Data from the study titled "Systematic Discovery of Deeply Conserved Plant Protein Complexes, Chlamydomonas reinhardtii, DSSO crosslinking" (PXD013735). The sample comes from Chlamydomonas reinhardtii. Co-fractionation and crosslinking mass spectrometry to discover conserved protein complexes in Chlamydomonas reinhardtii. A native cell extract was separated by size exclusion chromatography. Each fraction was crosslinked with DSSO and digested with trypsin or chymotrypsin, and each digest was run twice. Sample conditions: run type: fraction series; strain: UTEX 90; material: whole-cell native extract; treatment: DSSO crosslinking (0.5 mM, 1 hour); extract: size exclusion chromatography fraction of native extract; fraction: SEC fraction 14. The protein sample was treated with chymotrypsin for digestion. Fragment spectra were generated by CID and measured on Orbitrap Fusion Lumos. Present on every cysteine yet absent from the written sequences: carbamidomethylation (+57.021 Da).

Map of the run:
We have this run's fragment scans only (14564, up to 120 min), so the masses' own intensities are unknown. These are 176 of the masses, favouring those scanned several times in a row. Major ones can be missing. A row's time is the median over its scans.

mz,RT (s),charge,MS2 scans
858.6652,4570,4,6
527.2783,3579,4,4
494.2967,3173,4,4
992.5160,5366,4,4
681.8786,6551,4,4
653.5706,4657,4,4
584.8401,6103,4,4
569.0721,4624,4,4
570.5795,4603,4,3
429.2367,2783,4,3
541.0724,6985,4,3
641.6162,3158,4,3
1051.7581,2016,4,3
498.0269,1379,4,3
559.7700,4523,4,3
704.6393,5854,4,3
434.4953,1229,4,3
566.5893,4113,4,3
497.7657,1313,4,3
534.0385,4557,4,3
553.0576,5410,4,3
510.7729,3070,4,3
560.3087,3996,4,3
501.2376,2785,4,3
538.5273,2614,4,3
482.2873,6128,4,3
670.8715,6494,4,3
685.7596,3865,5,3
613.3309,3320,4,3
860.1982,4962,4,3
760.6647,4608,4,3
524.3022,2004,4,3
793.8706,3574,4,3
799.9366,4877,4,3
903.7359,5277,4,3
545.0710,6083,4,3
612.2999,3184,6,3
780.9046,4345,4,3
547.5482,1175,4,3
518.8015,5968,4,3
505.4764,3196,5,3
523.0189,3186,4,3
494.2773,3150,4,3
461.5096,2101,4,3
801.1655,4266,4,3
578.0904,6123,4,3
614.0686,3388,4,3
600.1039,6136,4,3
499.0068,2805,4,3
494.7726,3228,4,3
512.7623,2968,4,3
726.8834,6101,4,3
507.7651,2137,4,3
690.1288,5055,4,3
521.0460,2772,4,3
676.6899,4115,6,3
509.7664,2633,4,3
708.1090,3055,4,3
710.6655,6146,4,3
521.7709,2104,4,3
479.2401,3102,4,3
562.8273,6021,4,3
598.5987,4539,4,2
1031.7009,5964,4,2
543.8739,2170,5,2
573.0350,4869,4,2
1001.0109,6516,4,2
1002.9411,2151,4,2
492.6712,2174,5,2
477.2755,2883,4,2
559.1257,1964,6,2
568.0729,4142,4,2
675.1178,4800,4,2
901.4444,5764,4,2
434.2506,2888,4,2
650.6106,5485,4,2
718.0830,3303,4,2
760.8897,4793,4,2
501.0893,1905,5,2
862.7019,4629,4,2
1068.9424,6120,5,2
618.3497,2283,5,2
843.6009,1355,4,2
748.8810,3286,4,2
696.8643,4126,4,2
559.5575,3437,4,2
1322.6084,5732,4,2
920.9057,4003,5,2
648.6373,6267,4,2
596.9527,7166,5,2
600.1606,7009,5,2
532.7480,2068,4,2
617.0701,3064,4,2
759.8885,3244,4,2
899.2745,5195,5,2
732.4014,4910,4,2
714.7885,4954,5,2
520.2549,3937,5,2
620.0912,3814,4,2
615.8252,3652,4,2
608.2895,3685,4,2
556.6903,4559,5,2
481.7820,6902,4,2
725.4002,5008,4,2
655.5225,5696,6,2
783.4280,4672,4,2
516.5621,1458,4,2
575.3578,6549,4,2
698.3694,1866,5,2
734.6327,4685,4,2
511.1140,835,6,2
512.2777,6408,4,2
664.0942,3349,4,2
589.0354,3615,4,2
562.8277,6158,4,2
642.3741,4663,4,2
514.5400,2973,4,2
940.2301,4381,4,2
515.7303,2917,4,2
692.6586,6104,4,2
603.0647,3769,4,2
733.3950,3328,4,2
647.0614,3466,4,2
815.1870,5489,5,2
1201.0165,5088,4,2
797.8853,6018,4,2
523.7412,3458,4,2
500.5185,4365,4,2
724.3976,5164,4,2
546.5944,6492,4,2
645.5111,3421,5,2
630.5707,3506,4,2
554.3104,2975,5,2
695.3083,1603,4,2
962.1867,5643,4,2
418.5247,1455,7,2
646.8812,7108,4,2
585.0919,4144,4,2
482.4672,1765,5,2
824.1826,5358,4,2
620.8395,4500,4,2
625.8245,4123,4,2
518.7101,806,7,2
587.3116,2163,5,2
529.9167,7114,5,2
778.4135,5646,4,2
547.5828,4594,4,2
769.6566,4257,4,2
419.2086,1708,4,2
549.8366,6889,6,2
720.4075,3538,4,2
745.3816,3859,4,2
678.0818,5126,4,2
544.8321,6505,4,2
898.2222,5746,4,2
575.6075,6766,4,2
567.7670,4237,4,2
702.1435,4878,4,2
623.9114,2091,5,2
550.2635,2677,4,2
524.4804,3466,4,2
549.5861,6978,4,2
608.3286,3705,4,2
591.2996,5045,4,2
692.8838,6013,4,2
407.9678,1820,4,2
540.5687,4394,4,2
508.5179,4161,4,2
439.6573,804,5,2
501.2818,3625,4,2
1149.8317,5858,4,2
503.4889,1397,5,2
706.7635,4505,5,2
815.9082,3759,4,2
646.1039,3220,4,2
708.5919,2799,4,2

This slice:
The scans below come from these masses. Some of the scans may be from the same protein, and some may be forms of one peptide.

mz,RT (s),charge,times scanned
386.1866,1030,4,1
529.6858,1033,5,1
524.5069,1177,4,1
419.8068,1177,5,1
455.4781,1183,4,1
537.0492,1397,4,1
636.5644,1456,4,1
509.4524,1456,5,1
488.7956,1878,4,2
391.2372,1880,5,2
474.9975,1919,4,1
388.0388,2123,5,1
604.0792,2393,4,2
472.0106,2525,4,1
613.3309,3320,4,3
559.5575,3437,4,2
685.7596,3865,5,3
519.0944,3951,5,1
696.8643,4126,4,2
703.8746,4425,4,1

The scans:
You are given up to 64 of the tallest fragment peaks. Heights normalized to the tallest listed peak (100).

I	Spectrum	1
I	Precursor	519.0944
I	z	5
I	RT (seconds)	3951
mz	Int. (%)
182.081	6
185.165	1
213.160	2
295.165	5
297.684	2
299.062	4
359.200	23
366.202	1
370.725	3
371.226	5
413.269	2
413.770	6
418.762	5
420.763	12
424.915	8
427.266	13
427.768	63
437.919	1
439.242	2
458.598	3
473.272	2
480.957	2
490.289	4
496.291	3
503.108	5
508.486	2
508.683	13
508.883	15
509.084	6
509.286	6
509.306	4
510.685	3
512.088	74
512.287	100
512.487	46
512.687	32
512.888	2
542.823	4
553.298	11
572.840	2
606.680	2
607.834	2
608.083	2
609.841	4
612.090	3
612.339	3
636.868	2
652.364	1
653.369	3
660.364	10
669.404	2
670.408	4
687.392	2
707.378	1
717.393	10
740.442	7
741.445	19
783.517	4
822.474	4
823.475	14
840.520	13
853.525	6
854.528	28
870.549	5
Best hit: KIVKDFTAQIQTLDIPGEVKKGY
Probability correct: 90%
Other possibilities: none found
Source protein: Elongation factor Tu, chloroplastic (CHLRE_12g498600v5, A0A2K3D3E1)
Fragment assignments: y10²⁺ at 553.30 | y12²⁺ at 660.36 | b11³⁺ at 424.92 | y1 at 182.08 | y11²⁺ at 609.84 | b13³⁺ at 496.29 | b12³⁺ at 458.60 | b10²⁺ at 572.84 | y5²⁺ at 297.68 | y8²⁺ at 439.24 | b12²⁺ at 687.39 | b11²⁺ at 636.87

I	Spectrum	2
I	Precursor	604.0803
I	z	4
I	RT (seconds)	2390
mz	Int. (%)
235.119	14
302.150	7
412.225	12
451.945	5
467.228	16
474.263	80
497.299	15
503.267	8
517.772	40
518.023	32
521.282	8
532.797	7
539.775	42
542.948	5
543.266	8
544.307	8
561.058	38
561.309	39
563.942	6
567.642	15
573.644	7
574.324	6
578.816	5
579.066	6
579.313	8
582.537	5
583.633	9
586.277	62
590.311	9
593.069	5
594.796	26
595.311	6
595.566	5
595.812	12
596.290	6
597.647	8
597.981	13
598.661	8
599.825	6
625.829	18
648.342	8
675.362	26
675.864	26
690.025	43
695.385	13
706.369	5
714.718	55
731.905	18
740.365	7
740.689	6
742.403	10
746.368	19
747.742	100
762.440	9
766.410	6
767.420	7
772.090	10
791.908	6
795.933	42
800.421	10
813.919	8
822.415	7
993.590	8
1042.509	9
Best hit: TAVAKSHQGAIVAIENSERRIY
Probability correct: 99%
Other possibilities: none found
Source protein: GMP synthase [glutamine-hydrolyzing] (CHLRE_02g092900v5, Q84UB2)
Fragment assignments: y20³⁺ at 747.74 | y19³⁺ at 714.72 | b16²⁺ at 795.93 | y20⁴⁺ 13C at 561.31 | y20⁴⁺ at 561.06 | y11²⁺ 13C at 675.86 | y11²⁺ at 675.36 | y10²⁺ at 625.83 | y12²⁺ at 731.91 | b7 at 695.39 | b8²⁺ at 412.23 | y9²⁺ at 590.31 | y17³⁺ at 648.34 | y21⁴⁺ 13C2 at 579.31 | b11²⁺ at 532.80 | y13²⁺ at 767.42 | y15³⁺ at 573.64 | y21⁴⁺ 13C at 579.07 | p-NH3⁴⁺ at 599.83 | y21⁴⁺ at 578.82

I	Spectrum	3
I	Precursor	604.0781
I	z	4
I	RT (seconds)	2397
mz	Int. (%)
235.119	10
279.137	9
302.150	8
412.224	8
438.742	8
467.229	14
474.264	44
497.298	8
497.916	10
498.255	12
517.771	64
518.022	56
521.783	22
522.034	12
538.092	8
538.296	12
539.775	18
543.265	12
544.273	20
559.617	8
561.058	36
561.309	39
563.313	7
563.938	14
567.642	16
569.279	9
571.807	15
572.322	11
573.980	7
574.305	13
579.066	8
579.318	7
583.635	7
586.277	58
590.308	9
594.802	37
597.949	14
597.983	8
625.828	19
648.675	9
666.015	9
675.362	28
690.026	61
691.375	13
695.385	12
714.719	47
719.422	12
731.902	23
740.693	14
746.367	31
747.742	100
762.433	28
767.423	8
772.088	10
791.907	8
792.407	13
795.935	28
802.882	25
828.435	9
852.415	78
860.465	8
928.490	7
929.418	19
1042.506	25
Same precursor as scan 2 and at about the same time. The peaks in common include scan 2's y9²⁺, y10²⁺, y11²⁺, y12²⁺, y13²⁺, y19³⁺, y20³⁺ and y20⁴⁺.
Best hit: TAVAKSHQGAIVAIENSERRIY
Probability correct: 99%
Other possibilities: none found
Source protein: GMP synthase [glutamine-hydrolyzing] (CHLRE_02g092900v5, Q84UB2)
Fragment assignments: y20³⁺ at 747.74 | y19³⁺ at 714.72 | y20⁴⁺ 13C at 561.31 | y20⁴⁺ at 561.06 | b16²⁺ at 795.94 | y11²⁺ at 675.36 | y12²⁺ at 731.90 | y10²⁺ at 625.83 | b7 at 695.39 | y9²⁺ at 590.31 | b8²⁺ at 412.22 | y13²⁺ at 767.42 | y16²⁺ at 928.49

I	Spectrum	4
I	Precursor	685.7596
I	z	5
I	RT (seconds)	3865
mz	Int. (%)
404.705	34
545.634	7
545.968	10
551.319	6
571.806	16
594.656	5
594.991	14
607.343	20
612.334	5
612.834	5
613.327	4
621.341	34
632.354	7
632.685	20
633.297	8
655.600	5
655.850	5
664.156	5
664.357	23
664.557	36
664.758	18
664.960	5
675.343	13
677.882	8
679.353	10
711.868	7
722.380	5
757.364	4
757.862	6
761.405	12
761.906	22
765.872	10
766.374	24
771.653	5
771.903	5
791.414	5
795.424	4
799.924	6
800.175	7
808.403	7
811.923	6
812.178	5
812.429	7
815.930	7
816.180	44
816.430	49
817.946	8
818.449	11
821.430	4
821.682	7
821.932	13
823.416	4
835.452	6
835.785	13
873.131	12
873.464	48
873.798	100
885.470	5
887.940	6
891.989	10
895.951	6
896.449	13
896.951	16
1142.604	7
Best hit: AGRVEQGVVKPGDEVIFLPTHTTANPCTGKVF
Probability correct: 60%
Other possibilities: another sequence or form (confidence 40%)
Source protein: Elongation factor Tu, chloroplastic (CHLRE_12g498600v5, A0A2K3D3E1), if the peptide is right
Fragment assignments: y7²⁺ at 404.71 | b15²⁺ 13C at 761.91 | b15²⁺ at 761.41 | b25³⁺ at 873.13 | b16²⁺ 13C at 818.45 | b16³⁺ 13C at 545.97 | y14²⁺ at 765.87 | b16²⁺ at 817.95 | b16³⁺ at 545.63 | y7 at 808.40 | b14²⁺ at 711.87 | b18³⁺ at 632.35 | y5 at 551.32 | y14-NH3²⁺ 13C at 757.86 | y16²⁺ at 895.95 | b17³⁺ at 594.66 | y14-NH3²⁺ at 757.36

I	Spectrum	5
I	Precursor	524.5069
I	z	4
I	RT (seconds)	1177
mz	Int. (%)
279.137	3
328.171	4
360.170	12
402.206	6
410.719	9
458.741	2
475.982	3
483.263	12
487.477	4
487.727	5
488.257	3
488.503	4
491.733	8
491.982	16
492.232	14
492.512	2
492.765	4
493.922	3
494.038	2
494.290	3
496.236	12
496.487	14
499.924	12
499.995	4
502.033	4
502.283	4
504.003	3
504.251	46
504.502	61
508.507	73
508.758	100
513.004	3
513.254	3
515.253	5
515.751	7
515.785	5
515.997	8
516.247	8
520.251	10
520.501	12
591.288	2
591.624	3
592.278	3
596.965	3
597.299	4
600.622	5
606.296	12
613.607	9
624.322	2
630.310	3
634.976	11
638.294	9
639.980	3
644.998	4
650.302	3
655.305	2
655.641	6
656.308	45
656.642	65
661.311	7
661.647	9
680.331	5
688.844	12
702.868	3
Best hit: KKERYDEIANEM[+15.9949]RHM[+15.9949]L
Probability correct: 90%
Other possibilities: none found
Source protein: Elongation factor Tu, chloroplastic (CHLRE_12g498600v5, A0A2K3D3E1)
Fragment assignments: p-CH4SO⁴⁺ 13C at 508.76 | p-CH4SO⁴⁺ at 508.51 | y15³⁺ 13C at 656.64 | y15³⁺ at 656.31 | p-NH3⁴⁺ 13C at 520.50 | y5²⁺ at 360.17 | b14³⁺ at 606.30 | b11²⁺ at 688.84 | p-NH3⁴⁺ at 520.25 | y14³⁺ at 613.61 | b6²⁺ at 410.72 | y10²⁺ at 638.29 | b6-NH3²⁺ at 402.21 | b11-NH3²⁺ at 680.33 | y5-CH4SO²⁺ at 328.17 | y2 at 279.14 | b10²⁺ at 624.32 | b15³⁺ at 655.31

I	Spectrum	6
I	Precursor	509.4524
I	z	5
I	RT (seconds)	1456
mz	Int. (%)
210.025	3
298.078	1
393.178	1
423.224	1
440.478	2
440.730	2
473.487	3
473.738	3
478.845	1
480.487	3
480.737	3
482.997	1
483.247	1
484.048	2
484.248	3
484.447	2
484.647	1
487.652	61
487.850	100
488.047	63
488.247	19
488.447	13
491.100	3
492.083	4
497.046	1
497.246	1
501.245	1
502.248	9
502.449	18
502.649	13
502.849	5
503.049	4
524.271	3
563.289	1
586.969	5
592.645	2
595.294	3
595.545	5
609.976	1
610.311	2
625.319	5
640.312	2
Best hit: M[+15.9949]DRAKEERERGVTIACTTKEF
Probability correct: 90%
Other possibilities: none found
Source protein: Elongation factor Tu, chloroplastic (CHLRE_12g498600v5, A0A2K3D3E1)
Fragment assignments: b15³⁺ at 586.97 | y5 at 625.32 | y4 at 524.27 | b16³⁺ at 640.31 | b14³⁺ at 563.29 | y6²⁺ at 393.18 | y3 at 423.22

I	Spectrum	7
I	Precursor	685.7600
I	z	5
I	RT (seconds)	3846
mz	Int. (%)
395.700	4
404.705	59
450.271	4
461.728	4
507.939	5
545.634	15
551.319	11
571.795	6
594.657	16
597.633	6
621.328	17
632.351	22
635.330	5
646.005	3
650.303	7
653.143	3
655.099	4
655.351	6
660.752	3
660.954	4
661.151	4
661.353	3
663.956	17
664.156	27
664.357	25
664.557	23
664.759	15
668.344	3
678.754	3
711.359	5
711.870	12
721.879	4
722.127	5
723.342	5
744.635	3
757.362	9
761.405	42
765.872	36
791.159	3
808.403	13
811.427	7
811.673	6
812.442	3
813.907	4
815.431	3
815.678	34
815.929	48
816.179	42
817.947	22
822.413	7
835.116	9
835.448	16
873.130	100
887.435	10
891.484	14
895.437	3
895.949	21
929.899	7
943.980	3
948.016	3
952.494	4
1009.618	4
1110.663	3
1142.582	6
Best hit: AGRVEQGVVKPGDEVIFLPTHTTANPCTGKVF
Probability correct: 90%
Other possibilities: none found
Source protein: Elongation factor Tu, chloroplastic (CHLRE_12g498600v5, A0A2K3D3E1)
Fragment assignments: b25³⁺ at 873.13 | y7²⁺ at 404.71 | b15²⁺ at 761.41 | y14²⁺ at 765.87 | b16²⁺ at 817.95 | b18³⁺ at 632.35 | y16²⁺ at 895.95 | b17³⁺ at 594.66 | b24³⁺ 13C at 835.45 | b16³⁺ at 545.63 | b17²⁺ at 891.48 | y7 at 808.40 | b14²⁺ at 711.87 | y5 at 551.32 | y16-NH3²⁺ at 887.44 | b24³⁺ at 835.12 | y14-NH3²⁺ at 757.36 | y15²⁺ at 822.41 | y16³⁺ at 597.63 | b15³⁺ at 507.94 | y17³⁺ at 635.33 | y8²⁺ at 461.73 | y4 at 450.27 | y17²⁺ at 952.49 | y7-H2O²⁺ at 395.70 | y15-NH3²⁺ at 813.91 | b18²⁺ at 948.02 | y17-NH3²⁺ at 943.98

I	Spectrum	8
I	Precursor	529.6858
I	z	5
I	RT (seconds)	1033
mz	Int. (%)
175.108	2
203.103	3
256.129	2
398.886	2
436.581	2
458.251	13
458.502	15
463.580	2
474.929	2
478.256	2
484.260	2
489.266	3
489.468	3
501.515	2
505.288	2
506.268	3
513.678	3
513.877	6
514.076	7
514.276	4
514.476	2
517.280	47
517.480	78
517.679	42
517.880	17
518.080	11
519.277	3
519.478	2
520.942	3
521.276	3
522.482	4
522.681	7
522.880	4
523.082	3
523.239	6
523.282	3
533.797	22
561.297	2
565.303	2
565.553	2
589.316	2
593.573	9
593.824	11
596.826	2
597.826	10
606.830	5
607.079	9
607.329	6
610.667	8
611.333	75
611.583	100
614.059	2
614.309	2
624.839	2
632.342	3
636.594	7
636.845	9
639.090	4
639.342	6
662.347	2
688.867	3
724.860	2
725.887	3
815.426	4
Best hit: TTAIQKGDHKAGEIQGQTRQHARL
Probability correct: 90%
Other possibilities: none found
Source protein: Elongation factor Tu, chloroplastic (CHLRE_12g498600v5, A0A2K3D3E1)
Fragment assignments: y9²⁺ at 533.80 | y10²⁺ at 597.83 | y16³⁺ at 610.67 | y5-NH3 at 607.33 | b8 at 815.43 | b2 at 203.10 | y22⁵⁺ 13C at 489.47 | b14²⁺ at 725.89 | y22⁵⁺ at 489.27 | a2 at 175.11 | y10-NH3²⁺ at 589.32 | b14³⁺ at 484.26 | y8²⁺ at 505.29 | y11³⁺ at 436.58 | b3-H2O at 256.13 | y10³⁺ at 398.89

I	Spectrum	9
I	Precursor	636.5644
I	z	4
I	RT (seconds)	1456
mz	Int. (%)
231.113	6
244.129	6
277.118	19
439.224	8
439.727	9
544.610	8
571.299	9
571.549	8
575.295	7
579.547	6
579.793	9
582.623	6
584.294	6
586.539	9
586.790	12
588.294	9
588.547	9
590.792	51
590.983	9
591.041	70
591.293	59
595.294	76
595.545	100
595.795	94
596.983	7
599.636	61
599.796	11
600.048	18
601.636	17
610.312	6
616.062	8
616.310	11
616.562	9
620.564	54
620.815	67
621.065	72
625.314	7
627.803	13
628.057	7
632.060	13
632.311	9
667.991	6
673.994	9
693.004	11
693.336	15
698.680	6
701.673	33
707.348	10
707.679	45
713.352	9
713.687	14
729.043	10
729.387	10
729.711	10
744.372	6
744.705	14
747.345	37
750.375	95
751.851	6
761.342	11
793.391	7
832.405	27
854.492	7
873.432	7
Best hit: M[+15.9949]DRAKEERERGVTIACTTKEF
Probability correct: 90%
Other possibilities: none found
Source protein: Elongation factor Tu, chloroplastic (CHLRE_12g498600v5, A0A2K3D3E1)
Fragment assignments: b19³⁺ at 750.38 | p-CH4SO⁴⁺ 13C2 at 621.07 | p-CH4SO⁴⁺ 13C at 620.82 | y15³⁺ at 599.64 | p-CH4SO⁴⁺ at 620.56 | b18³⁺ at 707.68 | b6 at 747.35 | y2-H2O at 277.12 | p-H2O⁴⁺ at 632.06 | p-NH3⁴⁺ at 632.31 | b17³⁺ at 673.99 | y5 at 625.31 | b20³⁺ at 793.39

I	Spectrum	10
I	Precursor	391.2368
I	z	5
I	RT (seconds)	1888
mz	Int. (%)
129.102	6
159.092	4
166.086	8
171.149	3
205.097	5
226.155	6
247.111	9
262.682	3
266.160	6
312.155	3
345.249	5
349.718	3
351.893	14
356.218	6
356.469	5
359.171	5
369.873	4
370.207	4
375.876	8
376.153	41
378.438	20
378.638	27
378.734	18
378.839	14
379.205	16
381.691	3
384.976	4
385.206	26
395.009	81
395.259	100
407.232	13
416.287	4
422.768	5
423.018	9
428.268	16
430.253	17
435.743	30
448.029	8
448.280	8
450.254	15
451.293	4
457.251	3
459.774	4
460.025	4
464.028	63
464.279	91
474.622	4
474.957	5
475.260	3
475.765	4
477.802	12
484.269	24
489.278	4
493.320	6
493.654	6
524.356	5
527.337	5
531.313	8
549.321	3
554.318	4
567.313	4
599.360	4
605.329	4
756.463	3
Best hit: VM[+15.9949]EPKVAKVVVPKDAVKV
Probability correct: 99%
Other possibilities: none found
Source protein: 30S ribosomal protein S16, chloroplastic (CHLRE_12g494450v5, A8JDN8)
Fragment assignments: b3 at 376.15 | p-CH4SO⁵⁺ 13C at 378.64 | p-CH4SO⁵⁺ at 378.44 | y7²⁺ at 378.73 | y8²⁺ at 428.27 | b8²⁺ at 450.25 | p-CH4SO⁵⁺ 13C2 at 378.84 | y10³⁺ at 351.89 | y9²⁺ at 477.80 | b2 at 247.11 | y5 at 531.31 | y5²⁺ at 266.16 | y3 at 345.25 | y10²⁺ at 527.34 | b13³⁺ 13C at 474.96 | b13³⁺ at 474.62 | y4 at 416.29 | y13³⁺ at 451.29 | b10²⁺ at 549.32 | b3-CH4SO at 312.16 | y7 at 756.46

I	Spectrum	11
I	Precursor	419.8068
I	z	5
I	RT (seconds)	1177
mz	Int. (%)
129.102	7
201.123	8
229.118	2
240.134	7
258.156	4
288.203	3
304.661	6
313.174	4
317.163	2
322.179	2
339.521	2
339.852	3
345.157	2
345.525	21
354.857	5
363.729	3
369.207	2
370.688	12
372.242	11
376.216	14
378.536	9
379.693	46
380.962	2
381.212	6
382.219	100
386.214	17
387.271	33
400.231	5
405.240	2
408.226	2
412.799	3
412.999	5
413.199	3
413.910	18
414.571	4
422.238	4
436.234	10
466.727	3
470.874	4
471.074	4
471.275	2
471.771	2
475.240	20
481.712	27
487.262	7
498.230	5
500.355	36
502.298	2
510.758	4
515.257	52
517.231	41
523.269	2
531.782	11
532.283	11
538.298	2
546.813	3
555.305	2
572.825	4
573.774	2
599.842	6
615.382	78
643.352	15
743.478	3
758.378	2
Best hit: KKERYDEIANEM[+15.9949]RHM[+15.9949]L
Probability correct: 90%
Other possibilities: none found
Source protein: Elongation factor Tu, chloroplastic (CHLRE_12g498600v5, A0A2K3D3E1)
Fragment assignments: y8²⁺ at 517.23 | y7²⁺ at 481.71 | b7²⁺ at 475.24 | b8²⁺ 13C at 532.28 | b8²⁺ at 531.78 | b9³⁺ at 378.54 | b2²⁺ at 129.10 | b8³⁺ at 354.86 | b7-NH3²⁺ at 466.73 | y8³⁺ at 345.16 | y9²⁺ at 573.77 | b8-NH3²⁺ at 523.27 | b7³⁺ at 317.16

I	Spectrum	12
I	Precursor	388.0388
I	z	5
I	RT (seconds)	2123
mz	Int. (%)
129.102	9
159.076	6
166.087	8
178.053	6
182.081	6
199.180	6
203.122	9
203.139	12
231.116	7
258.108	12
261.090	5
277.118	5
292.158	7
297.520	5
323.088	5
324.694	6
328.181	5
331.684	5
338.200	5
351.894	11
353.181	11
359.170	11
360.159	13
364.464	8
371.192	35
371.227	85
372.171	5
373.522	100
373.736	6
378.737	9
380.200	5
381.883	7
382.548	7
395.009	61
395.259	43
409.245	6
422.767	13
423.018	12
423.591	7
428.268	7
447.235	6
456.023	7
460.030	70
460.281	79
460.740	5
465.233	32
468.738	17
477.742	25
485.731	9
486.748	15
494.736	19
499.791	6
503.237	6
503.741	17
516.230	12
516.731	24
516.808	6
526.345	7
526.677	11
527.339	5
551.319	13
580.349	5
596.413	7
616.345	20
Compared with scan 10, the neutral mass is about 15.99 Da lighter. The peaks in common include scan 10's y7²⁺, y8²⁺, y10²⁺ and y10³⁺. Moved by the same mass: that scan's b2 to 231.12, b3 to 360.16.
Best hit: VMEPKVAKVVVPKDAVKV
Probability correct: 90%
Other possibilities: none found
Source protein: 30S ribosomal protein S16, chloroplastic (CHLRE_12g494450v5, A8JDN8)
Fragment assignments: b3 at 360.16 | y10³⁺ at 351.89 | y15³⁺ 13C at 526.68 | y7²⁺ at 378.74 | a2 at 203.12 | b2 at 231.12 | y15³⁺ at 526.35 | y8²⁺ at 428.27 | y10²⁺ at 527.34

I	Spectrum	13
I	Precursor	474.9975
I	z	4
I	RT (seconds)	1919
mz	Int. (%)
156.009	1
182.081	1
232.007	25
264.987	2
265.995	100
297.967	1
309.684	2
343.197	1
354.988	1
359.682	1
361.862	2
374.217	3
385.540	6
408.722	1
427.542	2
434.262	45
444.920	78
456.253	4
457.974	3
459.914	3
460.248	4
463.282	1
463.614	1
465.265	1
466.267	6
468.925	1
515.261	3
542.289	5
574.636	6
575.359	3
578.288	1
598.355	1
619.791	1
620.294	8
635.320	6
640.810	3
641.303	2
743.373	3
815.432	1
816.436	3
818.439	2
Best hit: HYTIIDAPGHRDFIKN
Probability correct: 75%
Other possibilities: another sequence or form (confidence 25%)
Source protein: Elongation factor Tu, chloroplastic (CHLRE_12g498600v5, A0A2K3D3E1), if the peptide is right
Fragment assignments: y11²⁺ at 635.32 | y10³⁺ at 385.54 | y9²⁺ at 542.29 | b6 at 743.37 | b4 at 515.26 | y9³⁺ at 361.86

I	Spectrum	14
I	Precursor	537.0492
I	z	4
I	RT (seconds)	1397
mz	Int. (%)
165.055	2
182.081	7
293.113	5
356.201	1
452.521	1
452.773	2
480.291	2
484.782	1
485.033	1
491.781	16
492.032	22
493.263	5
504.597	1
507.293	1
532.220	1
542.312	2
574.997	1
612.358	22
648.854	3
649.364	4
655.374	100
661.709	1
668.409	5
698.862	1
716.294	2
Best hit: RLVAIDSKKRRDGEPLEY
Probability correct: 90%
Other possibilities: none found
Source protein: 30S ribosomal protein S16, chloroplastic (CHLRE_12g494450v5, A8JDN8)
Fragment assignments: b17³⁺ at 655.37 | b16³⁺ at 612.36 | y1 at 182.08 | b6 at 668.41 | y2-H2O at 293.11 | y12³⁺ at 493.26 | b12³⁺ at 480.29 | b14³⁺ at 542.31

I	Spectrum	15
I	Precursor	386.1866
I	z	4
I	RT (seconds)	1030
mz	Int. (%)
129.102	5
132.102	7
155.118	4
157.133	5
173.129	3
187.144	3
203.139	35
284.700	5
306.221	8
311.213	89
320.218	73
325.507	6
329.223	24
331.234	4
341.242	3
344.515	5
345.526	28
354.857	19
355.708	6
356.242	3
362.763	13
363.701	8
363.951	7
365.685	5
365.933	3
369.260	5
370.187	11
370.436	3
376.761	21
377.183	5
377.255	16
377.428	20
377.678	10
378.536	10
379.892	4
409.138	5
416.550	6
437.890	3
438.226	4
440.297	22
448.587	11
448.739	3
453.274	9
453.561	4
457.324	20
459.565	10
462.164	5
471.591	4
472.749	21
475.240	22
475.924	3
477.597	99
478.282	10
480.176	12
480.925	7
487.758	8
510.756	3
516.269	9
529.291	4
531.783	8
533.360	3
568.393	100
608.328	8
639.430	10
Against scan 11, the neutral mass is about 553.28 Da lighter. The peaks in common include scan 11's b2²⁺, b7²⁺, b8²⁺, b8³⁺ and b9³⁺.
Best hit: KKERYDEIANEM[+15.9949]
Probability correct: 60%
Other possibilities: another sequence or form (confidence 40%)
Source protein: Elongation factor Tu, chloroplastic (CHLRE_12g498600v5, A0A2K3D3E1), if the peptide is right
Fragment assignments: b7²⁺ at 475.24 | b8³⁺ at 354.86 | y4 at 480.18 | p-CH4SO⁴⁺ at 370.19 | b11³⁺ at 459.57 | b9³⁺ at 378.54 | b8²⁺ at 531.78 | b10³⁺ at 416.55 | b2²⁺ at 129.10 | y3 at 409.14 | y4-H2O at 462.16 | p-CH4SO⁴⁺ 13C at 370.44

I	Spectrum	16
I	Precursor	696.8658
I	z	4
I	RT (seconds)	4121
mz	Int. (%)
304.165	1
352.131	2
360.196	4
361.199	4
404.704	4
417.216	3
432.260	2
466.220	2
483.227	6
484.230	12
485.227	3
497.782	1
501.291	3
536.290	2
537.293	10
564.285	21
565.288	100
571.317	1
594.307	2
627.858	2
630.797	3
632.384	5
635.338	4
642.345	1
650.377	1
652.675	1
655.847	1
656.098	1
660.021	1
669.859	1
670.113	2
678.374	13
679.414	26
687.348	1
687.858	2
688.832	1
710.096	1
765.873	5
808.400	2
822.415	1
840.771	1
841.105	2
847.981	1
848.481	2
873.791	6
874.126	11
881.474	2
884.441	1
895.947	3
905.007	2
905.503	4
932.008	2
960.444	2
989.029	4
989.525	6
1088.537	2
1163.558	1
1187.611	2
Relative to scan 7, this peptide measures about 640.33 Da lighter. Recurring here: that scan's y7, y7²⁺, y14²⁺, y15²⁺ and y16²⁺. Moved by the same mass, divided by the ion's charge: scan 7's b16²⁺ to 497.78 (b10²⁺ here), b17²⁺ to 571.32 (b11²⁺ here), b18²⁺ to 627.86 (b12²⁺ here).
Best hit: GVVKPGDEVIFLPTHTTANPCTGKVF
Probability correct: 90%
Other possibilities: none found
Source protein: Elongation factor Tu, chloroplastic (CHLRE_12g498600v5, A0A2K3D3E1)
Fragment assignments: b25³⁺ 13C at 874.13 | b25³⁺ at 873.79 | b19²⁺ 13C at 989.53 | y14²⁺ at 765.87 | y7²⁺ at 404.70 | b19²⁺ at 989.03 | y16²⁺ at 895.95 | b12²⁺ at 627.86 | b9 at 881.47 | b24³⁺ 13C at 841.11 | y4-H2O at 432.26 | y7 at 808.40 | b18²⁺ at 932.01 | b10²⁺ at 497.78 | b24³⁺ at 840.77 | y15²⁺ at 822.42 | b11²⁺ at 571.32

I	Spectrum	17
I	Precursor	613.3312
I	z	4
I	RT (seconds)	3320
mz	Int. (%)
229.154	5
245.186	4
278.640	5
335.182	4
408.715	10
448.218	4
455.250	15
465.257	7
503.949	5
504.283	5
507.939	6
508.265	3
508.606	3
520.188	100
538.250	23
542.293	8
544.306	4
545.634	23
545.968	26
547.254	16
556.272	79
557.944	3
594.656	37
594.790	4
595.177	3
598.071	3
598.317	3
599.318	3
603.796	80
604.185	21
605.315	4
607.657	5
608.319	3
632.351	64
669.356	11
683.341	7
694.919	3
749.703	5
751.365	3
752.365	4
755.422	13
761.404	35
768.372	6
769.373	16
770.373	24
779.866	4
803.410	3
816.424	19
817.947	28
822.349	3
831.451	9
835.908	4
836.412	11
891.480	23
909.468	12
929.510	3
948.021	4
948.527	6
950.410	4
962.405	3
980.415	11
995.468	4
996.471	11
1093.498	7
Compared with scan 7, the neutral mass is about 974.47 Da lighter. The peaks in common include scan 7's b15²⁺, b15³⁺, b16²⁺, b16³⁺, b17²⁺, b17³⁺, b18²⁺ and b18³⁺. Moved by the same mass, divided by the ion's charge: scan 7's y14²⁺ to 278.64 (y5²⁺ here), y15²⁺ to 335.18 (y6²⁺ here), y16²⁺ to 408.72 (y7²⁺ here), y17²⁺ to 465.26 (y8²⁺ here).
Best hit: AGRVEQGVVKPGDEVIFLPTHTT
Probability correct: 60%
Other possibilities: another sequence or form (confidence 40%)
Source protein: Elongation factor Tu, chloroplastic (CHLRE_12g498600v5, A0A2K3D3E1), if the peptide is right
Fragment assignments: y5 at 556.27 | b18³⁺ at 632.35 | b17³⁺ at 594.66 | b15²⁺ at 761.40 | b16²⁺ at 817.95 | b16³⁺ 13C at 545.97 | b16³⁺ at 545.63 | b17²⁺ at 891.48 | y7 at 816.42 | y6 at 669.36 | y7²⁺ at 408.72 | y20⁴⁺ at 542.29 | y8²⁺ at 465.26 | b18²⁺ 13C at 948.53 | b15³⁺ at 507.94 | b10-NH3²⁺ at 504.28 | y5²⁺ at 278.64 | b18²⁺ at 948.02 | y6²⁺ at 335.18 | y8 at 929.51

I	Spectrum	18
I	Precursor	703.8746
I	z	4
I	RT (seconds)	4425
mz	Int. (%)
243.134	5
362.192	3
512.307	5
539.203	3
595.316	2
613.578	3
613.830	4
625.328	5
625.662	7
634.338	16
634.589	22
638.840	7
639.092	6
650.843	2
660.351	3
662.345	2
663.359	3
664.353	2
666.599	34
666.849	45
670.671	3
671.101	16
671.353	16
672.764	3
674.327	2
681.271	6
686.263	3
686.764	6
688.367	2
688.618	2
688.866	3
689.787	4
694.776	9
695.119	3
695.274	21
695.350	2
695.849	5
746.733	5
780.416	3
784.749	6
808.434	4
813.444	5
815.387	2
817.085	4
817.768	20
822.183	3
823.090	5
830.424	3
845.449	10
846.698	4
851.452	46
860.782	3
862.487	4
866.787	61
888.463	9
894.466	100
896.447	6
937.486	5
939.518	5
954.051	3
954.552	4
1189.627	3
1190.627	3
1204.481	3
Best hit: TLCVADSDKADKLKQSLPPGLNVTEL
Probability correct: 90%
Other possibilities: none found
Source protein: 60S ribosomal protein L38 (CHLRE_07g325746v5, Q8GUQ9)
Fragment assignments: b25³⁺ at 894.47 | y24³⁺ at 866.79 | b24³⁺ at 851.45 | b23³⁺ at 817.77 | b17³⁺ 13C at 625.66 | b22³⁺ at 784.75 | y23³⁺ at 813.44 | b17³⁺ at 625.33 | b17²⁺ at 937.49 | b21³⁺ at 746.73 | y9 at 939.52 | y2-H2O at 243.13 | y22³⁺ at 780.42 | y3 at 362.19

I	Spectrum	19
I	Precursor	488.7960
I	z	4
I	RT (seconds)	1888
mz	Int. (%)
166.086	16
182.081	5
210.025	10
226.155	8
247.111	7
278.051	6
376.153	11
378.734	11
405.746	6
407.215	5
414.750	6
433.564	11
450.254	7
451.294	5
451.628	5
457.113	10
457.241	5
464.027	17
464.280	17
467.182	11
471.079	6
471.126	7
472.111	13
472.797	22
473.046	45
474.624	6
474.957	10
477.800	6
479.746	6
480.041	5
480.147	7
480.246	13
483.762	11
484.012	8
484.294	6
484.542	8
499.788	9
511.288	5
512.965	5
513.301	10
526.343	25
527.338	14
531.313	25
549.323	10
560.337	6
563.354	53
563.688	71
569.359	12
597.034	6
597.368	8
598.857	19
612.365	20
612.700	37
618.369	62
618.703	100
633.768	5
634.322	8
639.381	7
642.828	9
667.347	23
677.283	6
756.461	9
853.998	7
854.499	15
Same neutral mass as scan 10, at another charge and at about the same time. Recurring here: scan 10's b10²⁺, b13³⁺, y5, y7, y7²⁺, y9²⁺, y10²⁺ and y13³⁺.
Best hit: VM[+15.9949]EPKVAKVVVPKDAVKV
Probability correct: 99%
Other possibilities: none found
Source protein: 30S ribosomal protein S16, chloroplastic (CHLRE_12g494450v5, A8JDN8)
Fragment assignments: y17³⁺ 13C at 618.70 | y17³⁺ at 618.37 | p-CH4SO⁴⁺ 13C at 473.05 | b17³⁺ 13C at 612.70 | y5 at 531.31 | y15³⁺ at 526.34 | p-CH4SO⁴⁺ at 472.80 | b17³⁺ at 612.37 | b11²⁺ at 598.86 | y17⁴⁺ 13C at 464.28 | y17⁴⁺ at 464.03 | y10²⁺ at 527.34 | y16³⁺ at 569.36 | b3 at 376.15 | y7²⁺ at 378.73 | b10²⁺ at 549.32 | y5-H2O at 513.30 | b13³⁺ 13C at 474.96 | y7 at 756.46 | b9²⁺ at 499.79 | p-NH3⁴⁺ at 484.54 | b8²⁺ at 450.25 | b2 at 247.11 | internal PKDAVK at 639.38 | b16²⁺ at 854.00 | y9²⁺ at 477.80 | b13³⁺ at 474.62 | p-H2O⁴⁺ at 484.29 | y13³⁺ 13C at 451.63 | y13³⁺ at 451.29 | b14³⁺ at 512.97 | internal PKDAV at 511.29

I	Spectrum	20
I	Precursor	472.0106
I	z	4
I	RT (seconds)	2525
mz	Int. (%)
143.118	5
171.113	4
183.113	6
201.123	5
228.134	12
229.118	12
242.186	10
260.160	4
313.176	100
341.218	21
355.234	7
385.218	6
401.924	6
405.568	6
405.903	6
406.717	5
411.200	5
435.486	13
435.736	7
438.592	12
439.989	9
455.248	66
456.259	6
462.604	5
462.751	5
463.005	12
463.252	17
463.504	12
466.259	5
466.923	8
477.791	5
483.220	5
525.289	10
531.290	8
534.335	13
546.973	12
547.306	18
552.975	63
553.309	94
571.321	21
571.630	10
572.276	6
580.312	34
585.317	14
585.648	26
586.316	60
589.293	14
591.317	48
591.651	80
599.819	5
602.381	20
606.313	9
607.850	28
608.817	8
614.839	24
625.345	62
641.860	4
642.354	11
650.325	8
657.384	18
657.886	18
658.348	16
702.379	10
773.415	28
Best hit: LDGNTAVM[+15.9949]LGKVVSVTHK
Probability correct: 99%
Other possibilities: none found
Source protein: Elongation factor Tu, chloroplastic (CHLRE_12g498600v5, A0A2K3D3E1)
Fragment assignments: y5-H2O at 553.31 | y17³⁺ 13C at 591.65 | y16³⁺ at 552.98 | y17³⁺ at 591.32 | b17³⁺ at 580.31 | y11²⁺ at 607.85 | y5 at 571.32 | y12²⁺ 13C at 657.89 | y12²⁺ at 657.38 | y10²⁺ at 534.34 | b2 at 229.12 | y12³⁺ at 438.59 | y11³⁺ 13C at 405.90 | y11³⁺ at 405.57 | y3 at 385.22 | y9²⁺ at 477.79 | a2 at 201.12 | b5-H2O at 483.22

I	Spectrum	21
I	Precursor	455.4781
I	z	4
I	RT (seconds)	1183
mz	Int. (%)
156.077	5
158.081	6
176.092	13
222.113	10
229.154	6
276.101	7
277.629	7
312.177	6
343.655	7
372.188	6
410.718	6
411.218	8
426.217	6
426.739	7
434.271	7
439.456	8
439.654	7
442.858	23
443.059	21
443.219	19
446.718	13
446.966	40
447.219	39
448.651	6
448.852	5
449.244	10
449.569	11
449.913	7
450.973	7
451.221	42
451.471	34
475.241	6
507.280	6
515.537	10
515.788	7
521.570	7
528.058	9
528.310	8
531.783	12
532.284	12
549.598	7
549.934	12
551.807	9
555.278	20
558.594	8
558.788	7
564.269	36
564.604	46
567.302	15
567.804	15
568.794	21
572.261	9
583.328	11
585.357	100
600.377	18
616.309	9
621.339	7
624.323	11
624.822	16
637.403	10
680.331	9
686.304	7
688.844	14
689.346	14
Compared with scan 11, this peptide measures about 276.11 Da lighter. The peaks in common include that scan's b7²⁺ and b8²⁺. Shifted by that mass, divided by the ion's charge: that scan's y7²⁺ to 343.66 (y5²⁺ here).
Best hit: KKERYDEIANEMRH
Probability correct: 99%
Other possibilities: none found
Source protein: Elongation factor Tu, chloroplastic (CHLRE_12g498600v5, A0A2K3D3E1)
Fragment assignments: y13³⁺ 13C at 564.60 | p-NH3⁴⁺ at 451.22 | y13³⁺ at 564.27 | p-NH3⁴⁺ 13C at 451.47 | b13³⁺ at 555.28 | y3 at 443.22 | b10²⁺ 13C at 624.82 | b9²⁺ 13C at 567.80 | b9²⁺ at 567.30 | b11²⁺ 13C at 689.35 | b11²⁺ at 688.84 | b8²⁺ 13C at 532.28 | b8²⁺ at 531.78 | b10²⁺ at 624.32 | y3²⁺ at 222.11 | y4 at 572.26 | b11-NH3²⁺ at 680.33 | y12³⁺ at 521.57 | p-H2O⁴⁺ at 450.97 | b9-NH3²⁺ at 558.79 | y4-H2O²⁺ at 277.63 | y5 at 686.30 | y5²⁺ at 343.66 | b6²⁺ at 410.72 | b7²⁺ at 475.24 | y2 at 312.18 | y1 at 156.08

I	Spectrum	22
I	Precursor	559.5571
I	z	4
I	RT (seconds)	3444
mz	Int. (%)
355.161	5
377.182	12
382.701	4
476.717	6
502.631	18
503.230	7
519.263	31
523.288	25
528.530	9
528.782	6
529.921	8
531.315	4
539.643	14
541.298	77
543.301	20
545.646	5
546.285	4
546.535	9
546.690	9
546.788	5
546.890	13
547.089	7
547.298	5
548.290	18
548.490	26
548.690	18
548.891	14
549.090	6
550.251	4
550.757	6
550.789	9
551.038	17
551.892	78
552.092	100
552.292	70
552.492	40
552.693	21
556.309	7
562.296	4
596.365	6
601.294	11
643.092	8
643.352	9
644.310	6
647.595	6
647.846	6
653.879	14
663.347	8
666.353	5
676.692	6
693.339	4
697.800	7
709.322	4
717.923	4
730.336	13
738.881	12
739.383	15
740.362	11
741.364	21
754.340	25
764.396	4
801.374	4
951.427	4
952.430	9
Best hit: SIREDEAKDLVRGTRITLY
Probability correct: 90%
Other possibilities: none found
Source protein: Heat shock protein 90C (HSP90C, Q66T67)
Fragment assignments: y13³⁺ at 502.63 | y11²⁺ at 653.88 | b6 at 730.34 | b5 at 601.29 | y10²⁺ at 596.37 | y14³⁺ at 545.65 | b7 at 801.37 | y12²⁺ at 717.92

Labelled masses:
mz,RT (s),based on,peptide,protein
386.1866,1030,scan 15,KKERYDEIANEM[+15.9949] (uncertain),"Elongation factor Tu, chloroplastic (A0A2K3D3E1), if the peptide is right"
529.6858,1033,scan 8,TTAIQKGDHKAGEIQGQTRQHARL,"Elongation factor Tu, chloroplastic (A0A2K3D3E1)"
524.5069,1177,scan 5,KKERYDEIANEM[+15.9949]RHM[+15.9949]L,"Elongation factor Tu, chloroplastic (A0A2K3D3E1)"
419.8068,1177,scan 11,KKERYDEIANEM[+15.9949]RHM[+15.9949]L,"Elongation factor Tu, chloroplastic (A0A2K3D3E1)"
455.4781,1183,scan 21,KKERYDEIANEMRH,"Elongation factor Tu, chloroplastic (A0A2K3D3E1)"
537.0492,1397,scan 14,RLVAIDSKKRRDGEPLEY,"30S ribosomal protein S16, chloroplastic (A8JDN8)"
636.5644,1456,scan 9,M[+15.9949]DRAKEERERGVTIACTTKEF,"Elongation factor Tu, chloroplastic (A0A2K3D3E1)"
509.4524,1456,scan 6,M[+15.9949]DRAKEERERGVTIACTTKEF,"Elongation factor Tu, chloroplastic (A0A2K3D3E1)"
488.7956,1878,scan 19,VM[+15.9949]EPKVAKVVVPKDAVKV,"30S ribosomal protein S16, chloroplastic (A8JDN8)"
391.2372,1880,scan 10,VM[+15.9949]EPKVAKVVVPKDAVKV,"30S ribosomal protein S16, chloroplastic (A8JDN8)"
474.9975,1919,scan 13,HYTIIDAPGHRDFIKN (uncertain),"Elongation factor Tu, chloroplastic (A0A2K3D3E1), if the peptide is right"
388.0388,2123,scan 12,VMEPKVAKVVVPKDAVKV,"30S ribosomal protein S16, chloroplastic (A8JDN8)"
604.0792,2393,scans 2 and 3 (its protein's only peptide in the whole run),TAVAKSHQGAIVAIENSERRIY,GMP synthase [glutamine-hydrolyzing] (Q84UB2) (rests on one peptide)
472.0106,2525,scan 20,LDGNTAVM[+15.9949]LGKVVSVTHK,"Elongation factor Tu, chloroplastic (A0A2K3D3E1)"
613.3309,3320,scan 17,AGRVEQGVVKPGDEVIFLPTHTT (uncertain),"Elongation factor Tu, chloroplastic (A0A2K3D3E1), if the peptide is right"
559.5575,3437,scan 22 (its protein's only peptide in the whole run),SIREDEAKDLVRGTRITLY,HSP90C (rests on one peptide)
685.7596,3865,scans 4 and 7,AGRVEQGVVKPGDEVIFLPTHTTANPCTGKVF,"Elongation factor Tu, chloroplastic (A0A2K3D3E1)"
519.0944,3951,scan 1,KIVKDFTAQIQTLDIPGEVKKGY,"Elongation factor Tu, chloroplastic (A0A2K3D3E1)"
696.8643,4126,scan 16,GVVKPGDEVIFLPTHTTANPCTGKVF,"Elongation factor Tu, chloroplastic (A0A2K3D3E1)"
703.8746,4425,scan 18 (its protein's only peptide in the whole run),TLCVADSDKADKLKQSLPPGLNVTEL,60S ribosomal protein L38 (Q8GUQ9) (rests on one peptide)

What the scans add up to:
- Scans 1, 5, 6, 7, 8, 9, 11, 16, 20 and 21: 8 peptides of Elongation factor Tu, chloroplastic (CHLRE_12g498600v5, A0A2K3D3E1). These scans cover residues 99-119, 162-185, 209-224, 316-347, 393-415 and 485-502 of its 502 residues. Scans 4, 13, 15 and 17 may belong here too.
- Scans 10, 12, 14 and 19: 2 peptides of 30S ribosomal protein S16, chloroplastic (CHLRE_12g494450v5, A8JDN8). These scans cover residues 53-70 and 111-128 of its 128 residues.